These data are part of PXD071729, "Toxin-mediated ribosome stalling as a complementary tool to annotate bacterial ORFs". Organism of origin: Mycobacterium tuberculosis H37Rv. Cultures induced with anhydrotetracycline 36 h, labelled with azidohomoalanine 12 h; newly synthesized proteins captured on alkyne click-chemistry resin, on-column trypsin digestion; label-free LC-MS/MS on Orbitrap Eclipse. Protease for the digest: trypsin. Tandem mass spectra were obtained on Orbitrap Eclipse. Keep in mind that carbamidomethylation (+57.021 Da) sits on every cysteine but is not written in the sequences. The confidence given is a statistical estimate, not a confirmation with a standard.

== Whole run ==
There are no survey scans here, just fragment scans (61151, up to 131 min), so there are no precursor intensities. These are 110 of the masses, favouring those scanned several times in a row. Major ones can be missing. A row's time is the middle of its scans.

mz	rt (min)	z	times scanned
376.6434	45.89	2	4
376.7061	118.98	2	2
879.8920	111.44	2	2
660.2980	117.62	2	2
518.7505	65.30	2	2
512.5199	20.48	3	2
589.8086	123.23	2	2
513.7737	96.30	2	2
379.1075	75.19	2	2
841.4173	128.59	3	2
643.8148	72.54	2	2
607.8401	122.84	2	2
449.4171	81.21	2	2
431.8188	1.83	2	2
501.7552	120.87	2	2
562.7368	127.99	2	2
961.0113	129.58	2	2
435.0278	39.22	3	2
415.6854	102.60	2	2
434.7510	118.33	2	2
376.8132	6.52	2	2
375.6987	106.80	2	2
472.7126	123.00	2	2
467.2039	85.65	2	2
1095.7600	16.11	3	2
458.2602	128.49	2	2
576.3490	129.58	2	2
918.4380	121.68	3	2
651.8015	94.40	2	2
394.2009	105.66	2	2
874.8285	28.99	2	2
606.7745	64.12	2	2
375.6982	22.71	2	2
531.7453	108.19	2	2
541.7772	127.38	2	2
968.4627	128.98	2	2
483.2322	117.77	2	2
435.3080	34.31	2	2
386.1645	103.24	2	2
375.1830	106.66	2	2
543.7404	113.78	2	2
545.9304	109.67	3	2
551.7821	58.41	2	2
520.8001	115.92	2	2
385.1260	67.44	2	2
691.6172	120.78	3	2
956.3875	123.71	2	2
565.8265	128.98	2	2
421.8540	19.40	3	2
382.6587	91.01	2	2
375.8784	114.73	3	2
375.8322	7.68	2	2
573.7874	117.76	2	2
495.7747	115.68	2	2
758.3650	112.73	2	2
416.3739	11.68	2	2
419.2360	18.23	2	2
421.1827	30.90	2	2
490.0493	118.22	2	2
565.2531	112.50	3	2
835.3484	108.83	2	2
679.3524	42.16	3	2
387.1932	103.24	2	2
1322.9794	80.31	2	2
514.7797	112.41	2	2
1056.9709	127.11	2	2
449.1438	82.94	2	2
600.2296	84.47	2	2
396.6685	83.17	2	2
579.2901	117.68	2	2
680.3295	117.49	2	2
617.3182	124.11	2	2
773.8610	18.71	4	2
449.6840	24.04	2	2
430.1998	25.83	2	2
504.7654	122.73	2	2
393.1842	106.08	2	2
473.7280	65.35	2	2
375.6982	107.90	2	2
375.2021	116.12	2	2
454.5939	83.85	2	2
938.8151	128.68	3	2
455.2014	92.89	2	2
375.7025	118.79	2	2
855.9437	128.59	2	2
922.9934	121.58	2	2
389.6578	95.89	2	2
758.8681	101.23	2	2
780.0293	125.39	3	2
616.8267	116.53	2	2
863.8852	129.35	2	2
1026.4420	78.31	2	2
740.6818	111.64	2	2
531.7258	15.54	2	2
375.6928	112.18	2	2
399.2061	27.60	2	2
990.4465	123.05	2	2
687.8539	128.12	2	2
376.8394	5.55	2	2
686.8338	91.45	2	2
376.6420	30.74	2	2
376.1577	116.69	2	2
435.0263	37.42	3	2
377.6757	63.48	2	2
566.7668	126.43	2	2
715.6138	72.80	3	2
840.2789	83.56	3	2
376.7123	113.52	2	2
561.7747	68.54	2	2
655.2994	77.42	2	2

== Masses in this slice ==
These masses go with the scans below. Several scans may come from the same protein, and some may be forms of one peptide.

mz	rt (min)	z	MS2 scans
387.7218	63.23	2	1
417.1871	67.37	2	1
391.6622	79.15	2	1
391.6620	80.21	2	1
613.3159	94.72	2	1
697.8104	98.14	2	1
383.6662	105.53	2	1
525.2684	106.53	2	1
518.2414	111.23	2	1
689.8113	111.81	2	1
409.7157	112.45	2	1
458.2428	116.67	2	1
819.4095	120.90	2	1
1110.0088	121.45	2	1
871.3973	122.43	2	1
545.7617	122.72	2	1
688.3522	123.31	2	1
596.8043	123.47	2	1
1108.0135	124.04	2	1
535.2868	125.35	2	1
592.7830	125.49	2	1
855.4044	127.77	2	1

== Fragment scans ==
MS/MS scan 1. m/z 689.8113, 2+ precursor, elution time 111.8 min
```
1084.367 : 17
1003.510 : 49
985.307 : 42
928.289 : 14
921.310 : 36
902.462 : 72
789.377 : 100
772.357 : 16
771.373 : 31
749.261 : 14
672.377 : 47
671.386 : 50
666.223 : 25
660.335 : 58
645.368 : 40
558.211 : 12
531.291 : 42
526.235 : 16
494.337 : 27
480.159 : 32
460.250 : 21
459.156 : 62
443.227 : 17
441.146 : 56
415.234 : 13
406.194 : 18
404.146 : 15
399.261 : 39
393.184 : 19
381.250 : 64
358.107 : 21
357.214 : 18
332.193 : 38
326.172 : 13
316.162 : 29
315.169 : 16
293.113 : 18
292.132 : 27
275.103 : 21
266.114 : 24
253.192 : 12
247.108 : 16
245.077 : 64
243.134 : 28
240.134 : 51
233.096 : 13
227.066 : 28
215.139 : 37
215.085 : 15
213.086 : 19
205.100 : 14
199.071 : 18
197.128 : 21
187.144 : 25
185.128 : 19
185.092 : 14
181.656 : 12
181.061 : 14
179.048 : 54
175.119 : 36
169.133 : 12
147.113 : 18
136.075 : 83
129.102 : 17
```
Identified fragments: y(1)+ at 147.113, y(3)+ at 332.193, y(4)+ at 460.250, y(5)+ at 531.291, y(6)+ at 660.335, y(7)+ at 789.377, y(8)+ at 902.462, y(9)+ at 1003.510, b(2)+ at 245.077, y(1)-H2O+ at 129.102, y(3)-NH3+ at 315.169, y(4)-NH3+ at 443.227, y(7)-H2O+ at 771.373, y(7)-NH3+ at 772.357, b(2)-H2O+ at 227.066, b(3)-H2O+ at 358.107, b(4)-H2O+ at 459.156
Likeliest peptide: EDMTLEEAQNAK [firm, 99%]

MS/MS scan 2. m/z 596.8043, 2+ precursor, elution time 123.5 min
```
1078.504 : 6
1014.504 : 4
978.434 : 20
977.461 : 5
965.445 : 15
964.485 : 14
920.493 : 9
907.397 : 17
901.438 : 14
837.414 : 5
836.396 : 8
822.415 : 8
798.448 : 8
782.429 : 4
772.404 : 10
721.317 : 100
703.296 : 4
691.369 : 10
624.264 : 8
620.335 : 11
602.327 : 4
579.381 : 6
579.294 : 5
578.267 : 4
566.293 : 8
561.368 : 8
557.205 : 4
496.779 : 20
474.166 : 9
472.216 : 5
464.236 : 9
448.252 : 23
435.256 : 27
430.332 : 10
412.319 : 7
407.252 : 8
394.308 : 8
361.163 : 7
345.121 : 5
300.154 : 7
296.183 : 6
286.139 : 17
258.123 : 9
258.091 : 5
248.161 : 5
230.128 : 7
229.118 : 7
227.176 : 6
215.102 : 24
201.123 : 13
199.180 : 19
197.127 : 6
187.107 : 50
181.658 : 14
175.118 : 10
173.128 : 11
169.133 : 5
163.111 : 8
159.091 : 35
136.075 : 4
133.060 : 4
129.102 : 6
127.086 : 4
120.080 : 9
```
Identified fragments: y(1)+ at 175.118, y(6)+ at 620.335, y(7)+ at 691.369, y(8)+ at 822.415, y(10)+ at 964.485, b(2)+ at 229.118, b(3)+ at 300.154, y(6)-H2O+ at 602.327, a(2)+ at 201.123
Likeliest peptide: VEAAMASTSGLR [good, 90%]

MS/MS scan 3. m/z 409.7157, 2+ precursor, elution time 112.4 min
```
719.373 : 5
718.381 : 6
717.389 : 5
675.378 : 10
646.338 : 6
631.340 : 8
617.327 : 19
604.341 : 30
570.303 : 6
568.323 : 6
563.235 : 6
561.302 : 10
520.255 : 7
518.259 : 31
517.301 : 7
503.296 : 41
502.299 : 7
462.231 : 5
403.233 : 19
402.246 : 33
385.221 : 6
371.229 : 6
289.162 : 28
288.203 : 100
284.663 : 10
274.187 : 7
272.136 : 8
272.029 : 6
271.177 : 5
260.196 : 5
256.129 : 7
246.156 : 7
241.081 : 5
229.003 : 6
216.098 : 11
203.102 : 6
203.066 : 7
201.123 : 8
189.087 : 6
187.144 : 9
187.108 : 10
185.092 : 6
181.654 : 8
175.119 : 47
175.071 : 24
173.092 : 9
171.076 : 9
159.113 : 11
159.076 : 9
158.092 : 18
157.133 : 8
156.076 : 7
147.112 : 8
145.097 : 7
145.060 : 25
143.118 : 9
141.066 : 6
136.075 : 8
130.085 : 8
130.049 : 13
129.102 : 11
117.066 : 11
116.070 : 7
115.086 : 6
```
Identified fragments: none made
Likeliest peptide: no confident match

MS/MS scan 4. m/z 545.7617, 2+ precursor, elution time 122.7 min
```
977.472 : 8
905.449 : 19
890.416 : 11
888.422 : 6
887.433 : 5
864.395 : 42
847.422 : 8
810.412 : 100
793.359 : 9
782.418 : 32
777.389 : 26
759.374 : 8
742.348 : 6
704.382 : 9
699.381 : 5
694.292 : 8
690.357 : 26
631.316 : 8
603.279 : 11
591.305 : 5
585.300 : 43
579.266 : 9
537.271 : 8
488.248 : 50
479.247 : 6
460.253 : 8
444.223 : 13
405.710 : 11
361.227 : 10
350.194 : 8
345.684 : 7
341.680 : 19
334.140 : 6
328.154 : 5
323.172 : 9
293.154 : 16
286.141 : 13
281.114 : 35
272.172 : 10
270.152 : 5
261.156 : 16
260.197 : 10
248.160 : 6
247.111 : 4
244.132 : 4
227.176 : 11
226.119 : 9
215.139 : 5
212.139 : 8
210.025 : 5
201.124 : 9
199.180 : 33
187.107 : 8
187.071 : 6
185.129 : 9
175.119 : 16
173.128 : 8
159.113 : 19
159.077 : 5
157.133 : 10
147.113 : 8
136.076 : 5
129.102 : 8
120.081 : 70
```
Identified fragments: y(2)+ at 281.114, y(5)+ at 603.279, b(4)+ at 488.248, b(5)+ at 585.300, b(5)++ at 293.154, b(6)++ at 341.680, b(7)+ at 810.412, b(7)++ at 405.710, b(8)++ at 479.247, a(4)+ at 460.253, a(7)+ at 782.418, PPQ internal at 323.172, immonium F at 120.081
Likeliest peptide: TRTEPPQFD [good, 95%]
Further peaks fit a co-eluting peptide: IIAVDTDDTK, 2+, precursor 545.79. Ions: y(1)+ at 147.113, b(2)+ at 227.176, y(2)+ at 248.160, y(5)+ at 579.266, y(6)+ at 694.292, y(7)+ at 793.359, y(8)+ at 864.395

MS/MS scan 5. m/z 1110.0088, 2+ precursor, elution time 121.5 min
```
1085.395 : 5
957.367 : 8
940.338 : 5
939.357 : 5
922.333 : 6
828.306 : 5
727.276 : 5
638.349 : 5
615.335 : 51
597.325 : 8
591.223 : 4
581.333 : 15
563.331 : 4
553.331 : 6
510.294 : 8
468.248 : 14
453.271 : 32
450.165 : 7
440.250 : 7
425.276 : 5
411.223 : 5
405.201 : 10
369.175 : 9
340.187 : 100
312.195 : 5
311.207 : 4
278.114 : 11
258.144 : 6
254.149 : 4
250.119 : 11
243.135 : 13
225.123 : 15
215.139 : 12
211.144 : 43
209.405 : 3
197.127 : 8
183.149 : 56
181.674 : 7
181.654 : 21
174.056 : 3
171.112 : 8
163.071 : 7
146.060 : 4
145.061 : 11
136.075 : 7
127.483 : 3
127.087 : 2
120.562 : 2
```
Identified fragments: y(2)+ at 163.071, y(4)+ at 405.201, y(6)+ at 615.335, b(2)+ at 278.114, b(4)+ at 450.165, b(6)+ at 727.276, b(7)+ at 828.306, b(8)+ at 957.367, y(2)-H2O+ at 145.061, y(3)-H2O+ at 258.144, y(6)-H2O+ at 597.325, b(8)-H2O+ at 939.357, b(8)-NH3+ at 940.338, a(2)+ at 250.119, PIE internal at 340.187, APIE internal at 411.223, PIEL internal at 453.271, PIELG internal at 510.294, immonium Y at 136.075
Likeliest peptide: NYDGSW(+3.99)TEYGSLVGAPIELGS [tentative, 40%]

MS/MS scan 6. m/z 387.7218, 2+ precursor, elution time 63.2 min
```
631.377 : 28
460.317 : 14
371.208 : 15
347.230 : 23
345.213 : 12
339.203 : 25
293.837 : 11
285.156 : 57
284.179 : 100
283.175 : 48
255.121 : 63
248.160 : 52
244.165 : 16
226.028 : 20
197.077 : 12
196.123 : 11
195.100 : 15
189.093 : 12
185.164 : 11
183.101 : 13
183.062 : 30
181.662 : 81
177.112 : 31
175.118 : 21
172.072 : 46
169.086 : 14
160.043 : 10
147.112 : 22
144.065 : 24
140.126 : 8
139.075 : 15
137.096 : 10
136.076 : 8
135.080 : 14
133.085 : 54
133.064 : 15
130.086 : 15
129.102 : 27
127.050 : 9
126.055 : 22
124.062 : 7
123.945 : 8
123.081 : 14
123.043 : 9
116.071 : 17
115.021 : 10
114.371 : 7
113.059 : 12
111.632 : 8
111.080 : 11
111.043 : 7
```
Identified fragments: y(1)+ at 147.112, y(2)+ at 248.160, y(3)+ at 347.230, y(4)+ at 460.317, y(6)+ at 631.377, b(1)+ at 144.065, y(1)-H2O+ at 129.102, y(1)-NH3+ at 130.086, a(1)+ at 116.071
Likeliest peptide: (+42.01)-TGNLVTK [firm, 99%]

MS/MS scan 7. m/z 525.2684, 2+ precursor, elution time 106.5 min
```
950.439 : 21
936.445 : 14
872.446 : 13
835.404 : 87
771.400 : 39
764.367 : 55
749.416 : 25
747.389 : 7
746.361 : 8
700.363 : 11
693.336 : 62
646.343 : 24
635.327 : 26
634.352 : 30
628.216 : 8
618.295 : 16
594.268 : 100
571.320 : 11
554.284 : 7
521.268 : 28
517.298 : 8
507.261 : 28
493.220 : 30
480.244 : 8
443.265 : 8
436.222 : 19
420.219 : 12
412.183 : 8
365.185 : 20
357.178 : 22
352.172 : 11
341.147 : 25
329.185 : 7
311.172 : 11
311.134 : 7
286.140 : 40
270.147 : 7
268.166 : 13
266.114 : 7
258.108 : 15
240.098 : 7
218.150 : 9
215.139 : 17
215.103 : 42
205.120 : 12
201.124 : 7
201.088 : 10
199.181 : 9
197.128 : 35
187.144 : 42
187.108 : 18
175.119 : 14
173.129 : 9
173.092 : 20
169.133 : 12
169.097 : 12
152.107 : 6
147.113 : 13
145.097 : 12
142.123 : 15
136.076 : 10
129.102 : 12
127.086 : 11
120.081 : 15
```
Identified fragments: y(1)+ at 147.113, y(2)+ at 218.150, y(3)+ at 365.185, y(4)+ at 436.222, y(5)+ at 507.261, y(7)+ at 764.367, y(8)+ at 835.404, y(9)+ at 936.445, b(2)+ at 215.139, y(1)-H2O+ at 129.102, y(2)-NH3+ at 201.124, y(6)-CH4SO+ at 571.320, y(6)-NH3+ at 618.295, y(7)-CH4SO+ at 700.363, y(8)-CH4SO+ at 771.400, y(9)-CH4SO+ at 872.446, b(2)-H2O+ at 197.128, b(3)-H2O+ at 268.166, a(2)+ at 187.144
Likeliest peptide: LTAEQAAM(+15.99)AK [firm, 99%]
Further peaks fit a co-eluting peptide: VDAAVTGCTR, 2+, precursor 525.26. Ions: y(1)+ at 175.119, b(2)+ at 215.103, b(3)+ at 286.140, b(4)+ at 357.178, y(4)+ at 493.220, y(5)+ at 594.268, y(6)+ at 693.336, y(9)+ at 950.439

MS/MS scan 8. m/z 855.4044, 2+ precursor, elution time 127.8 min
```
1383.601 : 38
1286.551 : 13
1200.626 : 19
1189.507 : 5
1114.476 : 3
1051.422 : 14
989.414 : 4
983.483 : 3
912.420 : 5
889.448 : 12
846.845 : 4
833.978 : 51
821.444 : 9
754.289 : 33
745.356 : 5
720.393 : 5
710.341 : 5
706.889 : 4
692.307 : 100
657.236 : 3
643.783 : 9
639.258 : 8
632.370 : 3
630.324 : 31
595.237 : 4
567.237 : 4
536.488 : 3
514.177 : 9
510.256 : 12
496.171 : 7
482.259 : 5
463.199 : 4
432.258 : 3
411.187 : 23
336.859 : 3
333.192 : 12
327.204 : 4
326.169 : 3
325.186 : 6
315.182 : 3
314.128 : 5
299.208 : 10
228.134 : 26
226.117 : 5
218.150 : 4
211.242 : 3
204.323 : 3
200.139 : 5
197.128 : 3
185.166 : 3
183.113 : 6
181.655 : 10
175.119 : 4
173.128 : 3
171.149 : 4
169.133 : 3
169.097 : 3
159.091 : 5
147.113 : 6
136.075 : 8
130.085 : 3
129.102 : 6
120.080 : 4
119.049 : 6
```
Identified fragments: y(1)+ at 147.113, y(2)+ at 333.192, y(5)+ at 630.324, y(6)+ at 745.356, y(8)+ at 989.414, y(10)+ at 1189.507, y(11)+ at 1286.551, y(11)++ at 643.783, y(12)+ at 1383.601, y(12)++ at 692.307, b(3)+ at 228.134, b(4)+ at 327.204, y(1)-H2O+ at 129.102, y(1)-NH3+ at 130.085, y(2)-H2O+ at 315.182, a(3)+ at 200.139, a(4)+ at 299.208, PA internal at 169.097, VP-CO internal at 169.133, VP internal at 197.128, PPAEED internal at 639.258, PAEEDD internal at 657.236, immonium W at 159.091
Likeliest peptide: AGVVPPAEEDDPAEWK [firm, 99%]

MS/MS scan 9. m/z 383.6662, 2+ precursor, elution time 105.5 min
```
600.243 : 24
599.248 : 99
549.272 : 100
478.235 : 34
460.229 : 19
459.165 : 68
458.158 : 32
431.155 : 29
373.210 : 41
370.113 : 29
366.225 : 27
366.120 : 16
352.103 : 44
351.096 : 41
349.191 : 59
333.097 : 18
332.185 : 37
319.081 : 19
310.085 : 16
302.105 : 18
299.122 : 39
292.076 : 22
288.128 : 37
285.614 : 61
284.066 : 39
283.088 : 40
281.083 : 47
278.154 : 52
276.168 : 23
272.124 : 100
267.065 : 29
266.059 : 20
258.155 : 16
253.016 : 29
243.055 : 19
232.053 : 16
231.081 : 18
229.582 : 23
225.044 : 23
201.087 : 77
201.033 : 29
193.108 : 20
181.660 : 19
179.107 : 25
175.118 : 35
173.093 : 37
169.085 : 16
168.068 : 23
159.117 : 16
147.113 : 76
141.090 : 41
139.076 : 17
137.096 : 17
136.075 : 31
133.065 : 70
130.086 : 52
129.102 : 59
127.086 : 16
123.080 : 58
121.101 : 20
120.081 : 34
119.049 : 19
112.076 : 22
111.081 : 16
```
Identified fragments: y(1)+ at 147.113, y(2)+ at 278.154, y(3)+ at 349.191, y(4)+ at 478.235, y(5)+ at 549.272, y(1)-H2O+ at 129.102, y(1)-NH3+ at 130.086
Likeliest peptide: GCAEAMK [firm, 99%]

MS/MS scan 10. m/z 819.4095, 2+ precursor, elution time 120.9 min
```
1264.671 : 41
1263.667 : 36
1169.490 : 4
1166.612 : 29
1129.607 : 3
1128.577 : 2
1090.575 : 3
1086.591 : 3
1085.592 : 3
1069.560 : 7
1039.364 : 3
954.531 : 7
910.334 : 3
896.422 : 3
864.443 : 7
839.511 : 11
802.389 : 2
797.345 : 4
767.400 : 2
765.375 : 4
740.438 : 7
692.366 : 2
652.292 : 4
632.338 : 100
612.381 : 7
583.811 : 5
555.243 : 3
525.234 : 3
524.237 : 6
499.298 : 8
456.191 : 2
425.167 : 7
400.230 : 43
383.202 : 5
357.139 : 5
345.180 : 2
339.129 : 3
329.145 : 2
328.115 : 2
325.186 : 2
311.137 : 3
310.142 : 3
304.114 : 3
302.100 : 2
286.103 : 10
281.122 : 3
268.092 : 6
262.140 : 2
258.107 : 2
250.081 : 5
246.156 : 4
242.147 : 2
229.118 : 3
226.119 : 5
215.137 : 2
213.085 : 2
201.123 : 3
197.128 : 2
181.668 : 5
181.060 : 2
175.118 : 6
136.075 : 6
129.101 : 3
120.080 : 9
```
Identified fragments: y(1)+ at 175.118, y(2)+ at 246.156, y(4)+ at 400.230, y(5)+ at 499.298, y(6)+ at 612.381, y(7)+ at 740.438, y(8)+ at 839.511, y(9)+ at 954.531, y(10)+ at 1069.560, y(11)+ at 1166.612, y(11)++ at 583.811, y(12)+ at 1263.667, y(12)++ at 632.338, b(3)+ at 304.114, y(4)-NH3+ at 383.202, b(3)-H2O+ at 286.103, b(4)-H2O+ at 357.139, VP internal at 197.128, PD internal at 213.085, PGA internal at 226.119, QL internal at 242.147, PPD internal at 310.142, VPGA internal at 325.186, PDD internal at 328.115, PPDD internal at 425.167, PPDDV internal at 524.237, PDDVQ internal at 555.243, PPDDVQ internal at 652.292, y(12)+ isotope at 1264.671
Likeliest peptide: ESSAPPDDVQLVPGAR [firm, 99%]

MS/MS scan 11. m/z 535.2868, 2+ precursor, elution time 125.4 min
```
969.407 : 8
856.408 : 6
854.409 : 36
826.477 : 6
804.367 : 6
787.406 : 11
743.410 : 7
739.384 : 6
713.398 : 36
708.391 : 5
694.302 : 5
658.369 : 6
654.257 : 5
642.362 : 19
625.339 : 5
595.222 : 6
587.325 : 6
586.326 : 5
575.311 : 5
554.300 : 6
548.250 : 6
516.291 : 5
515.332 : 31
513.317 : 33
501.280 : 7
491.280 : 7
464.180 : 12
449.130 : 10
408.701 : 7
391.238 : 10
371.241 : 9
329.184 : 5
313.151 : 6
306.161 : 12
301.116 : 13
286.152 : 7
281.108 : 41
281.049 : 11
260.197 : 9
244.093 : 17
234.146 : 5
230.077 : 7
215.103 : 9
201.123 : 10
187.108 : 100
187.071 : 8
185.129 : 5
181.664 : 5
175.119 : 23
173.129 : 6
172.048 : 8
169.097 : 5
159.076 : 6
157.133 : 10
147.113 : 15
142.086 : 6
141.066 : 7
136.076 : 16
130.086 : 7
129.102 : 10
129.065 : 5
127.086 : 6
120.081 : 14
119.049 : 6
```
Identified fragments: y(1)+ at 175.119, y(4)+ at 513.317, y(5)+ at 642.362, y(6)+ at 713.398, y(7)+ at 826.477, b(2)+ at 129.065, b(3)+ at 244.093, y(5)-NH3+ at 625.339
Likeliest peptide: GADLAEPQLR [firm, 99%]
Further peaks fit a co-eluting peptide: DVDNAYMIK, 2+, precursor 534.76. Ions: y(1)+ at 147.113, b(2)+ at 215.103, y(2)+ at 260.197, y(3)+ at 391.238, y(4)+ at 554.300, y(6)+ at 739.384, y(7)+ at 854.409

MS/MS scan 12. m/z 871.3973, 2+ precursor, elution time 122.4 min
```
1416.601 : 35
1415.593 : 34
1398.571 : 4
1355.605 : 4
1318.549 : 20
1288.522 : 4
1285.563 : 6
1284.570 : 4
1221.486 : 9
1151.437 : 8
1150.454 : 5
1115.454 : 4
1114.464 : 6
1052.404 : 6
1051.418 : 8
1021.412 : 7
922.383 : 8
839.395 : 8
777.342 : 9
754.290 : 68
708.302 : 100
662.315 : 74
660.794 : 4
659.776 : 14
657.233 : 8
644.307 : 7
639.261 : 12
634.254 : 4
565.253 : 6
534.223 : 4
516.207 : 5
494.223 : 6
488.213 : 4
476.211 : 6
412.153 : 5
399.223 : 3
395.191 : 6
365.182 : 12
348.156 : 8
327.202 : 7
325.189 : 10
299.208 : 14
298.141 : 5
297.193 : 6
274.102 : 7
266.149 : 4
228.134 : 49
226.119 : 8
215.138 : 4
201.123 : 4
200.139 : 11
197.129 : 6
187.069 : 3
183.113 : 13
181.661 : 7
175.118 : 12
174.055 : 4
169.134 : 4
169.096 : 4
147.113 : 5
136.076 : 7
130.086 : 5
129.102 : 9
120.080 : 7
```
Compared with scan 8, this peptide measures about 31.99 Da heavier. Shared peaks include that scan's b(3)+, b(4)+ and y(1)+. Shifted by that mass: that scan's y(2)+ to 365.182, y(5)+ to 662.315, y(6)+ to 777.342, y(8)+ to 1021.412, y(10)+ to 1221.486.
Identified fragments: y(1)+ at 147.113, y(2)+ at 365.182, y(3)+ at 494.223, y(5)+ at 662.315, y(6)+ at 777.342, y(8)+ at 1021.412, y(9)+ at 1150.454, y(10)+ at 1221.486, y(11)+ at 1318.549, y(11)++ at 659.776, y(12)+ at 1415.593, y(12)++ at 708.302, b(3)+ at 228.134, b(4)+ at 327.202, y(1)-H2O+ at 129.102, y(1)-NH3+ at 130.086, y(2)-NH3+ at 348.156, y(3)-H2O+ at 476.211, y(5)-H2O+ at 644.307, y(12)-NH3+ at 1398.571, a(3)+ at 200.139, a(4)+ at 299.208, PA internal at 169.096, VP-CO internal at 169.134, VP internal at 197.129, PPA internal at 266.149, PAE internal at 298.141, PPAE internal at 395.191, PAEW(+31.99) internal at 516.207, PPAEED internal at 639.261, PAEEDD internal at 657.233, y(12)+ isotope at 1416.601
Likeliest peptide: AGVVPPAEEDDPAEW(+31.99)K [good, 90%]

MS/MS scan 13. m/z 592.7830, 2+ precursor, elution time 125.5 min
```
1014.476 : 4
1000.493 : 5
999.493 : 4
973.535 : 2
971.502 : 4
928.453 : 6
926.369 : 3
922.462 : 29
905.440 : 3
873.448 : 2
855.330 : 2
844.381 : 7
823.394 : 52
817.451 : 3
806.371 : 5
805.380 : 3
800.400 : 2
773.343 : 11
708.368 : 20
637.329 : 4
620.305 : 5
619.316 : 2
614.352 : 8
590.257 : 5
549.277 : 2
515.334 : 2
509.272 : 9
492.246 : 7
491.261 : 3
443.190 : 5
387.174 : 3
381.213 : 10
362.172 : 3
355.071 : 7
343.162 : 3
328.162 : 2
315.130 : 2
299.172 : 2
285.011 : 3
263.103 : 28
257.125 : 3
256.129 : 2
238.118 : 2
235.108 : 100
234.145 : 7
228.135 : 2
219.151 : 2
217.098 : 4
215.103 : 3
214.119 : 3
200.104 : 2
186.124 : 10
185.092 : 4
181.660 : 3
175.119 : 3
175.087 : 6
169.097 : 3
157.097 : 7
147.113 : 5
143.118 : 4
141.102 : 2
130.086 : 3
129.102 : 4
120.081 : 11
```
Identified fragments: y(1)+ at 147.113, y(2)+ at 234.145, y(3)+ at 381.213, y(4)+ at 509.272, y(5)+ at 637.329, y(6)+ at 708.368, y(7)+ at 823.394, y(8)+ at 922.462, b(2)+ at 263.103, b(3)+ at 362.172, y(1)-H2O+ at 129.102, y(1)-NH3+ at 130.086, y(4)-H2O+ at 491.261, y(4)-NH3+ at 492.246, y(5)-H2O+ at 619.316, y(5)-NH3+ at 620.305, y(7)-H2O+ at 805.380, y(7)-NH3+ at 806.371, y(8)-NH3+ at 905.440, a(2)+ at 235.108, AQ internal at 200.104, VD internal at 215.103, QQ internal at 257.125, DAQ internal at 315.130, AQQ internal at 328.162, DAQQ internal at 443.190, immonium F at 120.081
Likeliest peptide: DFVDAQQFSK [firm, 99%]

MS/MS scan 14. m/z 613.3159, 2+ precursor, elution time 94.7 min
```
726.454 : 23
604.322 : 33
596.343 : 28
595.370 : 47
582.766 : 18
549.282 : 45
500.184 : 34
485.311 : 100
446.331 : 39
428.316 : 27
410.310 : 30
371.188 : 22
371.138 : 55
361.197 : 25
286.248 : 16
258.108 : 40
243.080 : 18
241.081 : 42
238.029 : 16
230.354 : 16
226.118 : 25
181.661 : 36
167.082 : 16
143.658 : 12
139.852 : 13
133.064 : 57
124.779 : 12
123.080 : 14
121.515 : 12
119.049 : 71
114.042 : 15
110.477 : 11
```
Identified fragments: y(4)+ at 485.311, y(6)+ at 726.454, b(2)+ at 243.080, b(3)+ at 371.138, b(4)+ at 500.184, y(5)-NH3+ at 596.343
Likeliest peptide: (-17.03)-QMQELQPQIK [good, 90%]

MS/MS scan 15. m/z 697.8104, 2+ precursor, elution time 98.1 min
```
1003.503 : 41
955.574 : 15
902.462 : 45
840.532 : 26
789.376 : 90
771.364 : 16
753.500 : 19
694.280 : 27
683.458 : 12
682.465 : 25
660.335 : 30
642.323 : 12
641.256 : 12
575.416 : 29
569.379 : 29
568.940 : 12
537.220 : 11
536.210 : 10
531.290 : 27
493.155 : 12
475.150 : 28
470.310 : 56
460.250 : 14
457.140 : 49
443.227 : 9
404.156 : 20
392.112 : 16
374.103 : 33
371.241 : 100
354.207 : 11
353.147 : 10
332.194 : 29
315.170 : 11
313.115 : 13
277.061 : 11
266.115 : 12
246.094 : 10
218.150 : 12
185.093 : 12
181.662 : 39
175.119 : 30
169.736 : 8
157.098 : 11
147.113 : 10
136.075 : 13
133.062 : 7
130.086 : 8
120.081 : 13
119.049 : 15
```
Against scan 1, the neutral mass is about 16.00 Da heavier. Shared peaks include that scan's y(1)+, y(3)+, y(4)+, y(5)+, y(6)+, y(7)+, y(8)+ and y(9)+.
Identified fragments: y(1)+ at 147.113, y(2)+ at 218.150, y(3)+ at 332.194, y(4)+ at 460.250, y(5)+ at 531.290, y(6)+ at 660.335, y(7)+ at 789.376, y(8)+ at 902.462, y(9)+ at 1003.503, b(3)+ at 392.112, b(4)+ at 493.155, y(1)-NH3+ at 130.086, y(3)-NH3+ at 315.170, y(4)-NH3+ at 443.227, y(6)-H2O+ at 642.323, y(7)-H2O+ at 771.364, b(3)-H2O+ at 374.103, b(4)-H2O+ at 475.150
Likeliest peptide: EDM(+15.99)TLEEAQNAK [firm, 99%]

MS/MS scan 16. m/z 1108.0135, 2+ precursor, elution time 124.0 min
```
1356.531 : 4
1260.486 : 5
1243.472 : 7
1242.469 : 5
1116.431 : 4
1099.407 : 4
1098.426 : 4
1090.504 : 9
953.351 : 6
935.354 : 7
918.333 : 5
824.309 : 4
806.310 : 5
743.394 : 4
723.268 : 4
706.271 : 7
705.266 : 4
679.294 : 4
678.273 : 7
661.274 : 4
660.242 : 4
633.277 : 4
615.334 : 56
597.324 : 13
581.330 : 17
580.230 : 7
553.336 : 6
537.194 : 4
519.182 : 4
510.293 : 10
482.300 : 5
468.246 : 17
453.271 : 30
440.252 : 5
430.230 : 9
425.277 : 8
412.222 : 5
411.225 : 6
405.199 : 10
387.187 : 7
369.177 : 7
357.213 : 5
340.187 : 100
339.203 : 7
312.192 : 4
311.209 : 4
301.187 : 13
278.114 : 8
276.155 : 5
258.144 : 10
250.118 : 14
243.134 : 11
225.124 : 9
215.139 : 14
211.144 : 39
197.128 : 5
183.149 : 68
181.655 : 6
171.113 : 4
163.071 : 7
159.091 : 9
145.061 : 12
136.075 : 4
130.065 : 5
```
Identified fragments: y(2)+ at 163.071, y(3)+ at 276.155, y(4)+ at 405.199, y(6)+ at 615.334, y(8)+ at 743.394, b(2)+ at 278.114, b(5)+ at 537.194, b(6)+ at 723.268, b(7)+ at 824.309, b(8)+ at 953.351, b(9)+ at 1116.431, b(11)+ at 1260.486, y(2)-H2O+ at 145.061, y(3)-H2O+ at 258.144, y(4)-H2O+ at 387.187, y(6)-H2O+ at 597.324, b(5)-H2O+ at 519.182, b(6)-H2O+ at 705.266, b(7)-H2O+ at 806.310, b(8)-H2O+ at 935.354, b(9)-H2O+ at 1098.426, b(9)-NH3+ at 1099.407, b(11)-H2O+ at 1242.469, b(11)-NH3+ at 1243.472, b(12)-NH3+ at 1356.531, a(2)+ at 250.118, GAPI internal at 339.203, PIE internal at 340.187, GSLV internal at 357.213, APIE internal at 411.225, PIEL internal at 453.271, PIELG internal at 510.293, immonium Y at 136.075, immonium W at 159.091
Likeliest peptide: NYDGSWTEYGSLVGAPIELGS [firm, 99%]

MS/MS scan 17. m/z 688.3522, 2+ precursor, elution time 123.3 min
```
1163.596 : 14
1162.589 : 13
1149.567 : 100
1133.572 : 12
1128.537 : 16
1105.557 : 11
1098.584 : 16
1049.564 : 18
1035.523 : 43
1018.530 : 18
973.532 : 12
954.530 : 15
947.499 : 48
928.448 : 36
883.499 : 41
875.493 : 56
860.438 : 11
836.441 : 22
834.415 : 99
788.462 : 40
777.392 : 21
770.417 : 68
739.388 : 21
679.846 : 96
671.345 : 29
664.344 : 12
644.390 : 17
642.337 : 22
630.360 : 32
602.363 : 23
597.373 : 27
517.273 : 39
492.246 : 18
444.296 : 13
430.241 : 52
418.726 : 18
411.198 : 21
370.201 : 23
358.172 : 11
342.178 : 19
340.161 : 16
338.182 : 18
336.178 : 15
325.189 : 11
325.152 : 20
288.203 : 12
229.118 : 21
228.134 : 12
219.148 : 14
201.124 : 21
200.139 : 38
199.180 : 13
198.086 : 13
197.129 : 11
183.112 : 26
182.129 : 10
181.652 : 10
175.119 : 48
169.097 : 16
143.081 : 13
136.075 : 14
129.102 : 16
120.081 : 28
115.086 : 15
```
Identified fragments: y(1)+ at 175.119, y(4)+ at 430.241, y(5)+ at 517.273, y(6)+ at 630.360, y(7)+ at 777.392, y(8)+ at 834.415, y(9)+ at 947.499, y(10)+ at 1018.530, y(11)+ at 1105.557, y(12)+ at 1162.589, b(2)+ at 143.081, b(5)+ at 358.172, y(8)-CH4SO+ at 770.417, y(9)-CH4SO+ at 883.499, y(10)-CH4SO+ at 954.530, y(12)-CH4SO+ at 1098.584, b(5)-H2O+ at 340.161, b(6)-H2O+ at 411.198, b(11)-H2O+ at 928.448, a(2)+ at 115.086, precursor-NH3++ at 679.846, y(12)+ isotope at 1163.596
Likeliest peptide: AAAGSALGM(+15.99)LSPTGR [firm, 99%]
Further peaks fit a co-eluting peptide: QVNCSVSSAGVLR, 2+, precursor 688.85. Ions: b(2)+ at 228.134, y(2)+ at 288.203, b(3)+ at 342.178, y(4)+ at 444.296, y(6)+ at 602.363, y(8)+ at 788.462, y(9)+ at 875.493, y(10)+ at 1035.523, y(11)+ at 1149.567

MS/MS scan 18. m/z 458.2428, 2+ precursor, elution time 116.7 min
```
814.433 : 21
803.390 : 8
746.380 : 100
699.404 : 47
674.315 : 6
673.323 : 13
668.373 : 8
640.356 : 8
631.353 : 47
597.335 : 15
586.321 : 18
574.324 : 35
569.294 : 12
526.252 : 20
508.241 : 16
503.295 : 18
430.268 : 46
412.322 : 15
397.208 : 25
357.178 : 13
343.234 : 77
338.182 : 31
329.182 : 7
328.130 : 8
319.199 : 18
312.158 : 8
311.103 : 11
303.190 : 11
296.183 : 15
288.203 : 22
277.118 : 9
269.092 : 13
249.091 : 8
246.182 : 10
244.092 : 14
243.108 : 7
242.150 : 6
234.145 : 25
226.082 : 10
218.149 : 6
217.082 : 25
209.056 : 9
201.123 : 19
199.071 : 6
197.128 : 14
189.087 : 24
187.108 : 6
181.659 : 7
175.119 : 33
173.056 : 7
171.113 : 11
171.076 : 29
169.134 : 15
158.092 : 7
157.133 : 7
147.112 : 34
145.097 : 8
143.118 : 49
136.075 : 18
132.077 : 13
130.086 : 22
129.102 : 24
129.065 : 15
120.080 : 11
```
Identified fragments: y(1)+ at 147.112, y(2)+ at 246.182, y(3)+ at 343.234, y(5)+ at 586.321, y(6)+ at 699.404, y(7)+ at 814.433, b(2)+ at 217.082, y(1)-H2O+ at 129.102, y(1)-NH3+ at 130.086, y(5)-NH3+ at 569.294, b(2)-H2O+ at 199.071, b(3)-H2O+ at 312.158, a(2)+ at 189.087, DLQ internal at 357.178
Likeliest peptide: TDLQDPVK [firm, 99%]

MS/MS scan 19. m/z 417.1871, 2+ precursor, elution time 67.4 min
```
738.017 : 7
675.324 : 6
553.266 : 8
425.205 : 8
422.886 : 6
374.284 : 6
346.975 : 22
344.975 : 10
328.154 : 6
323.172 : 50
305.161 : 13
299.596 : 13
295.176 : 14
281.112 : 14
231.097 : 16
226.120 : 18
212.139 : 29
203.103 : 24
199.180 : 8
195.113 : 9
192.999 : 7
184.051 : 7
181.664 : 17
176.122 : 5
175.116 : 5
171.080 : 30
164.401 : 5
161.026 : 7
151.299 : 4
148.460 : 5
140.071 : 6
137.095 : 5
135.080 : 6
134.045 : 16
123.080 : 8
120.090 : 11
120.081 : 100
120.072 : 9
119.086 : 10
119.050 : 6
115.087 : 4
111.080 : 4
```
Against scan 4, this peptide measures about 257.15 Da lighter. Recurring here: that scan's y(2)+. Shifted by that mass: that scan's b(4)+ to 231.097 (b(2)+ here), b(5)+ to 328.154 (b(3)+ here), b(7)+ to 553.266 (b(5)+ here).
Identified fragments: y(1)+ at 134.045, y(2)+ at 281.112, b(2)+ at 231.097, b(3)+ at 328.154, b(4)+ at 425.205, b(5)+ at 553.266, a(2)+ at 203.103, PPQ internal at 323.172, immonium F at 120.081
Likeliest peptide: TEPPQFD [firm, 98%]

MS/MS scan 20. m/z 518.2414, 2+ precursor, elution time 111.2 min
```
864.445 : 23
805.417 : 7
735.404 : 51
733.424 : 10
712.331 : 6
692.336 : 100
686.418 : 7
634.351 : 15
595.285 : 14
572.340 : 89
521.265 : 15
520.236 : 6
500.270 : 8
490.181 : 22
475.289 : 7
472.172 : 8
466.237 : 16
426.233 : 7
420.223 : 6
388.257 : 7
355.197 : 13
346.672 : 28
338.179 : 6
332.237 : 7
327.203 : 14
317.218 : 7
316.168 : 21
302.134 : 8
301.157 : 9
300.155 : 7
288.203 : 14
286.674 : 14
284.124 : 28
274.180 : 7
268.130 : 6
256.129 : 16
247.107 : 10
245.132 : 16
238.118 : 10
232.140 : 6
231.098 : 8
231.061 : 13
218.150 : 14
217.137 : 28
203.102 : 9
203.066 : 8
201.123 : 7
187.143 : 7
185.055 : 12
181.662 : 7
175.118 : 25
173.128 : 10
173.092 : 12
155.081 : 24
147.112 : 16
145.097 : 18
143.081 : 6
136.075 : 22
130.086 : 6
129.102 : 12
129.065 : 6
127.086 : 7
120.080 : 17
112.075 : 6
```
Identified fragments: y(1)+ at 175.118, y(2)+ at 338.179, y(3)+ at 466.237, y(4)+ at 595.285, y(5)+ at 692.336, y(5)++ at 346.672, y(6)+ at 805.417, b(2)+ at 231.061, a(2)+ at 203.066, immonium Y at 136.075
Likeliest peptide: DDLPEQYR [firm, 99%]

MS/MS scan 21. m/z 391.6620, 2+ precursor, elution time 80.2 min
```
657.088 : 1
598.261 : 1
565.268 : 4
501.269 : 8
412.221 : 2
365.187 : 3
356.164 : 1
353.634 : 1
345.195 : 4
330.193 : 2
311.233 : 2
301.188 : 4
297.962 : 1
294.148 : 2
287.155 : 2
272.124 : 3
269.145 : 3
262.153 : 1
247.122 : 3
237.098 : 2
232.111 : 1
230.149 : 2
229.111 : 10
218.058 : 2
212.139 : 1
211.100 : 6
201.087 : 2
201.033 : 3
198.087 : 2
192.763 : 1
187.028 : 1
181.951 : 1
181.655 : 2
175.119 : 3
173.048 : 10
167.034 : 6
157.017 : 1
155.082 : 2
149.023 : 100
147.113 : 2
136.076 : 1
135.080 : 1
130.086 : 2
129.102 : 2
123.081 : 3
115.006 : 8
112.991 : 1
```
Against scan 9, this peptide measures about 15.99 Da heavier. Shared peaks include that scan's y(1)+. Shifted by that mass: that scan's y(2)+ to 294.148, y(3)+ to 365.187, y(5)+ to 565.268.
Identified fragments: y(1)+ at 147.113, y(2)+ at 294.148, y(3)+ at 365.187, y(5)+ at 565.268, b(2)+ at 218.058, y(1)-H2O+ at 129.102, y(1)-NH3+ at 130.086, y(2)-CH4SO+ at 230.149, y(3)-CH4SO+ at 301.188, y(5)-CH4SO+ at 501.269
Likeliest peptide: GCAEAM(+15.99)K [good, 90%]

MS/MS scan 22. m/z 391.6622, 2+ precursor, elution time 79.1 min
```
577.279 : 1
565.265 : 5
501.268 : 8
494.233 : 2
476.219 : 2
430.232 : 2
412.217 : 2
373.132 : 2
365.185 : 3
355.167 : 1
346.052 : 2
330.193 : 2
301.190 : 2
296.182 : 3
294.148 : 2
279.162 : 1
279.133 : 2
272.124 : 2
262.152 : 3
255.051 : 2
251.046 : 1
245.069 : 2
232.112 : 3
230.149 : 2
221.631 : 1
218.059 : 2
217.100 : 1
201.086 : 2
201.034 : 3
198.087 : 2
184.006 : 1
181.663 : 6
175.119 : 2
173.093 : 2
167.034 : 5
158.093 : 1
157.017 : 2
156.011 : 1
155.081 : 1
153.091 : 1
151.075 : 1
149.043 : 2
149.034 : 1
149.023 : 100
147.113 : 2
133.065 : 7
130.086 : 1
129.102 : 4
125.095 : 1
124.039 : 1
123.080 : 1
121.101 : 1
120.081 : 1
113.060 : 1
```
Same precursor as scan 21. Shared peaks include that scan's b(2)+, y(1)+, y(2)+, y(3)+ and y(5)+.
Identified fragments: y(1)+ at 147.113, y(2)+ at 294.148, y(3)+ at 365.185, y(5)+ at 565.265, b(2)+ at 218.059, y(1)-H2O+ at 129.102, y(1)-NH3+ at 130.086, y(2)-CH4SO+ at 230.149, y(3)-CH4SO+ at 301.190, y(4)-CH4SO+ at 430.232, y(4)-H2O+ at 476.219, y(5)-CH4SO+ at 501.268
Likeliest peptide: GCAEAM(+15.99)K [good, 90%]

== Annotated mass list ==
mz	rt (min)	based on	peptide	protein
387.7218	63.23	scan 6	(+42.01)-TGNLVTK	ahcY
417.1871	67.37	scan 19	TEPPQFD	Rv2466c
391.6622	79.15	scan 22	GCAEAM(+15.99)K	ahcY
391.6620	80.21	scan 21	GCAEAM(+15.99)K	ahcY
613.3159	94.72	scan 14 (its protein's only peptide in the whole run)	(-17.03)-QMQELQPQIK	yidC (rests on one peptide)
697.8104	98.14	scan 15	EDM(+15.99)TLEEAQNAK	umaA
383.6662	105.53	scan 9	GCAEAMK	ahcY
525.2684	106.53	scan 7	LTAEQAAM(+15.99)AK	fadE20
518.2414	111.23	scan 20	DDLPEQYR	Rv2466c
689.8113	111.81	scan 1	EDMTLEEAQNAK	umaA
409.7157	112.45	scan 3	unknown	-
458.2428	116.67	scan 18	TDLQDPVK	cysA1
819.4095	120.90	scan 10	ESSAPPDDVQLVPGAR	mviN
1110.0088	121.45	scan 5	NYDGSW(+3.99)TEYGSLVGAPIELGS (only a guess)	cysA1, if the peptide is right
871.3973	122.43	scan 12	AGVVPPAEEDDPAEW(+31.99)K	ahcY
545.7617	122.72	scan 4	TRTEPPQFD	Rv2466c
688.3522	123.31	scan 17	AAAGSALGM(+15.99)LSPTGR	pks2
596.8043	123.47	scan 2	VEAAMASTSGLR	histidine kinase (Q93IG6)
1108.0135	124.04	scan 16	NYDGSWTEYGSLVGAPIELGS	cysA1
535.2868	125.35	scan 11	GADLAEPQLR	histidine kinase (Q93IG6)
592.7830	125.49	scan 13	DFVDAQQFSK	cysA1
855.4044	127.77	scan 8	AGVVPPAEEDDPAEWK	ahcY

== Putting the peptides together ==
- Scans 2 and 11: 2 peptides of histidine kinase (Rv3365c, Q93IG6). These scans cover residues 66-77 and 217-226 of its 876 residues.
- Scans 4, 19 and 20: 3 peptides of Thioredoxin-like reductase Rv2466c (Rv2466c, O53193). These scans cover residues 55-62 and 199-207 of its 207 residues.
- Scans 6, 8, 9, 12, 21 and 22: 3 peptides of Adenosylhomocysteinase (ahcY, P9WGV3). These scans cover residues 2-8, 173-188 and 289-295 of its 495 residues.
- Scans 13, 16 and 18: 3 peptides of Putative thiosulfate sulfurtransferase (cysA1, P9WHF9). These scans cover residues 49-56, 58-67 and 257-277 of its 277 residues. Scan 5 may belong here too.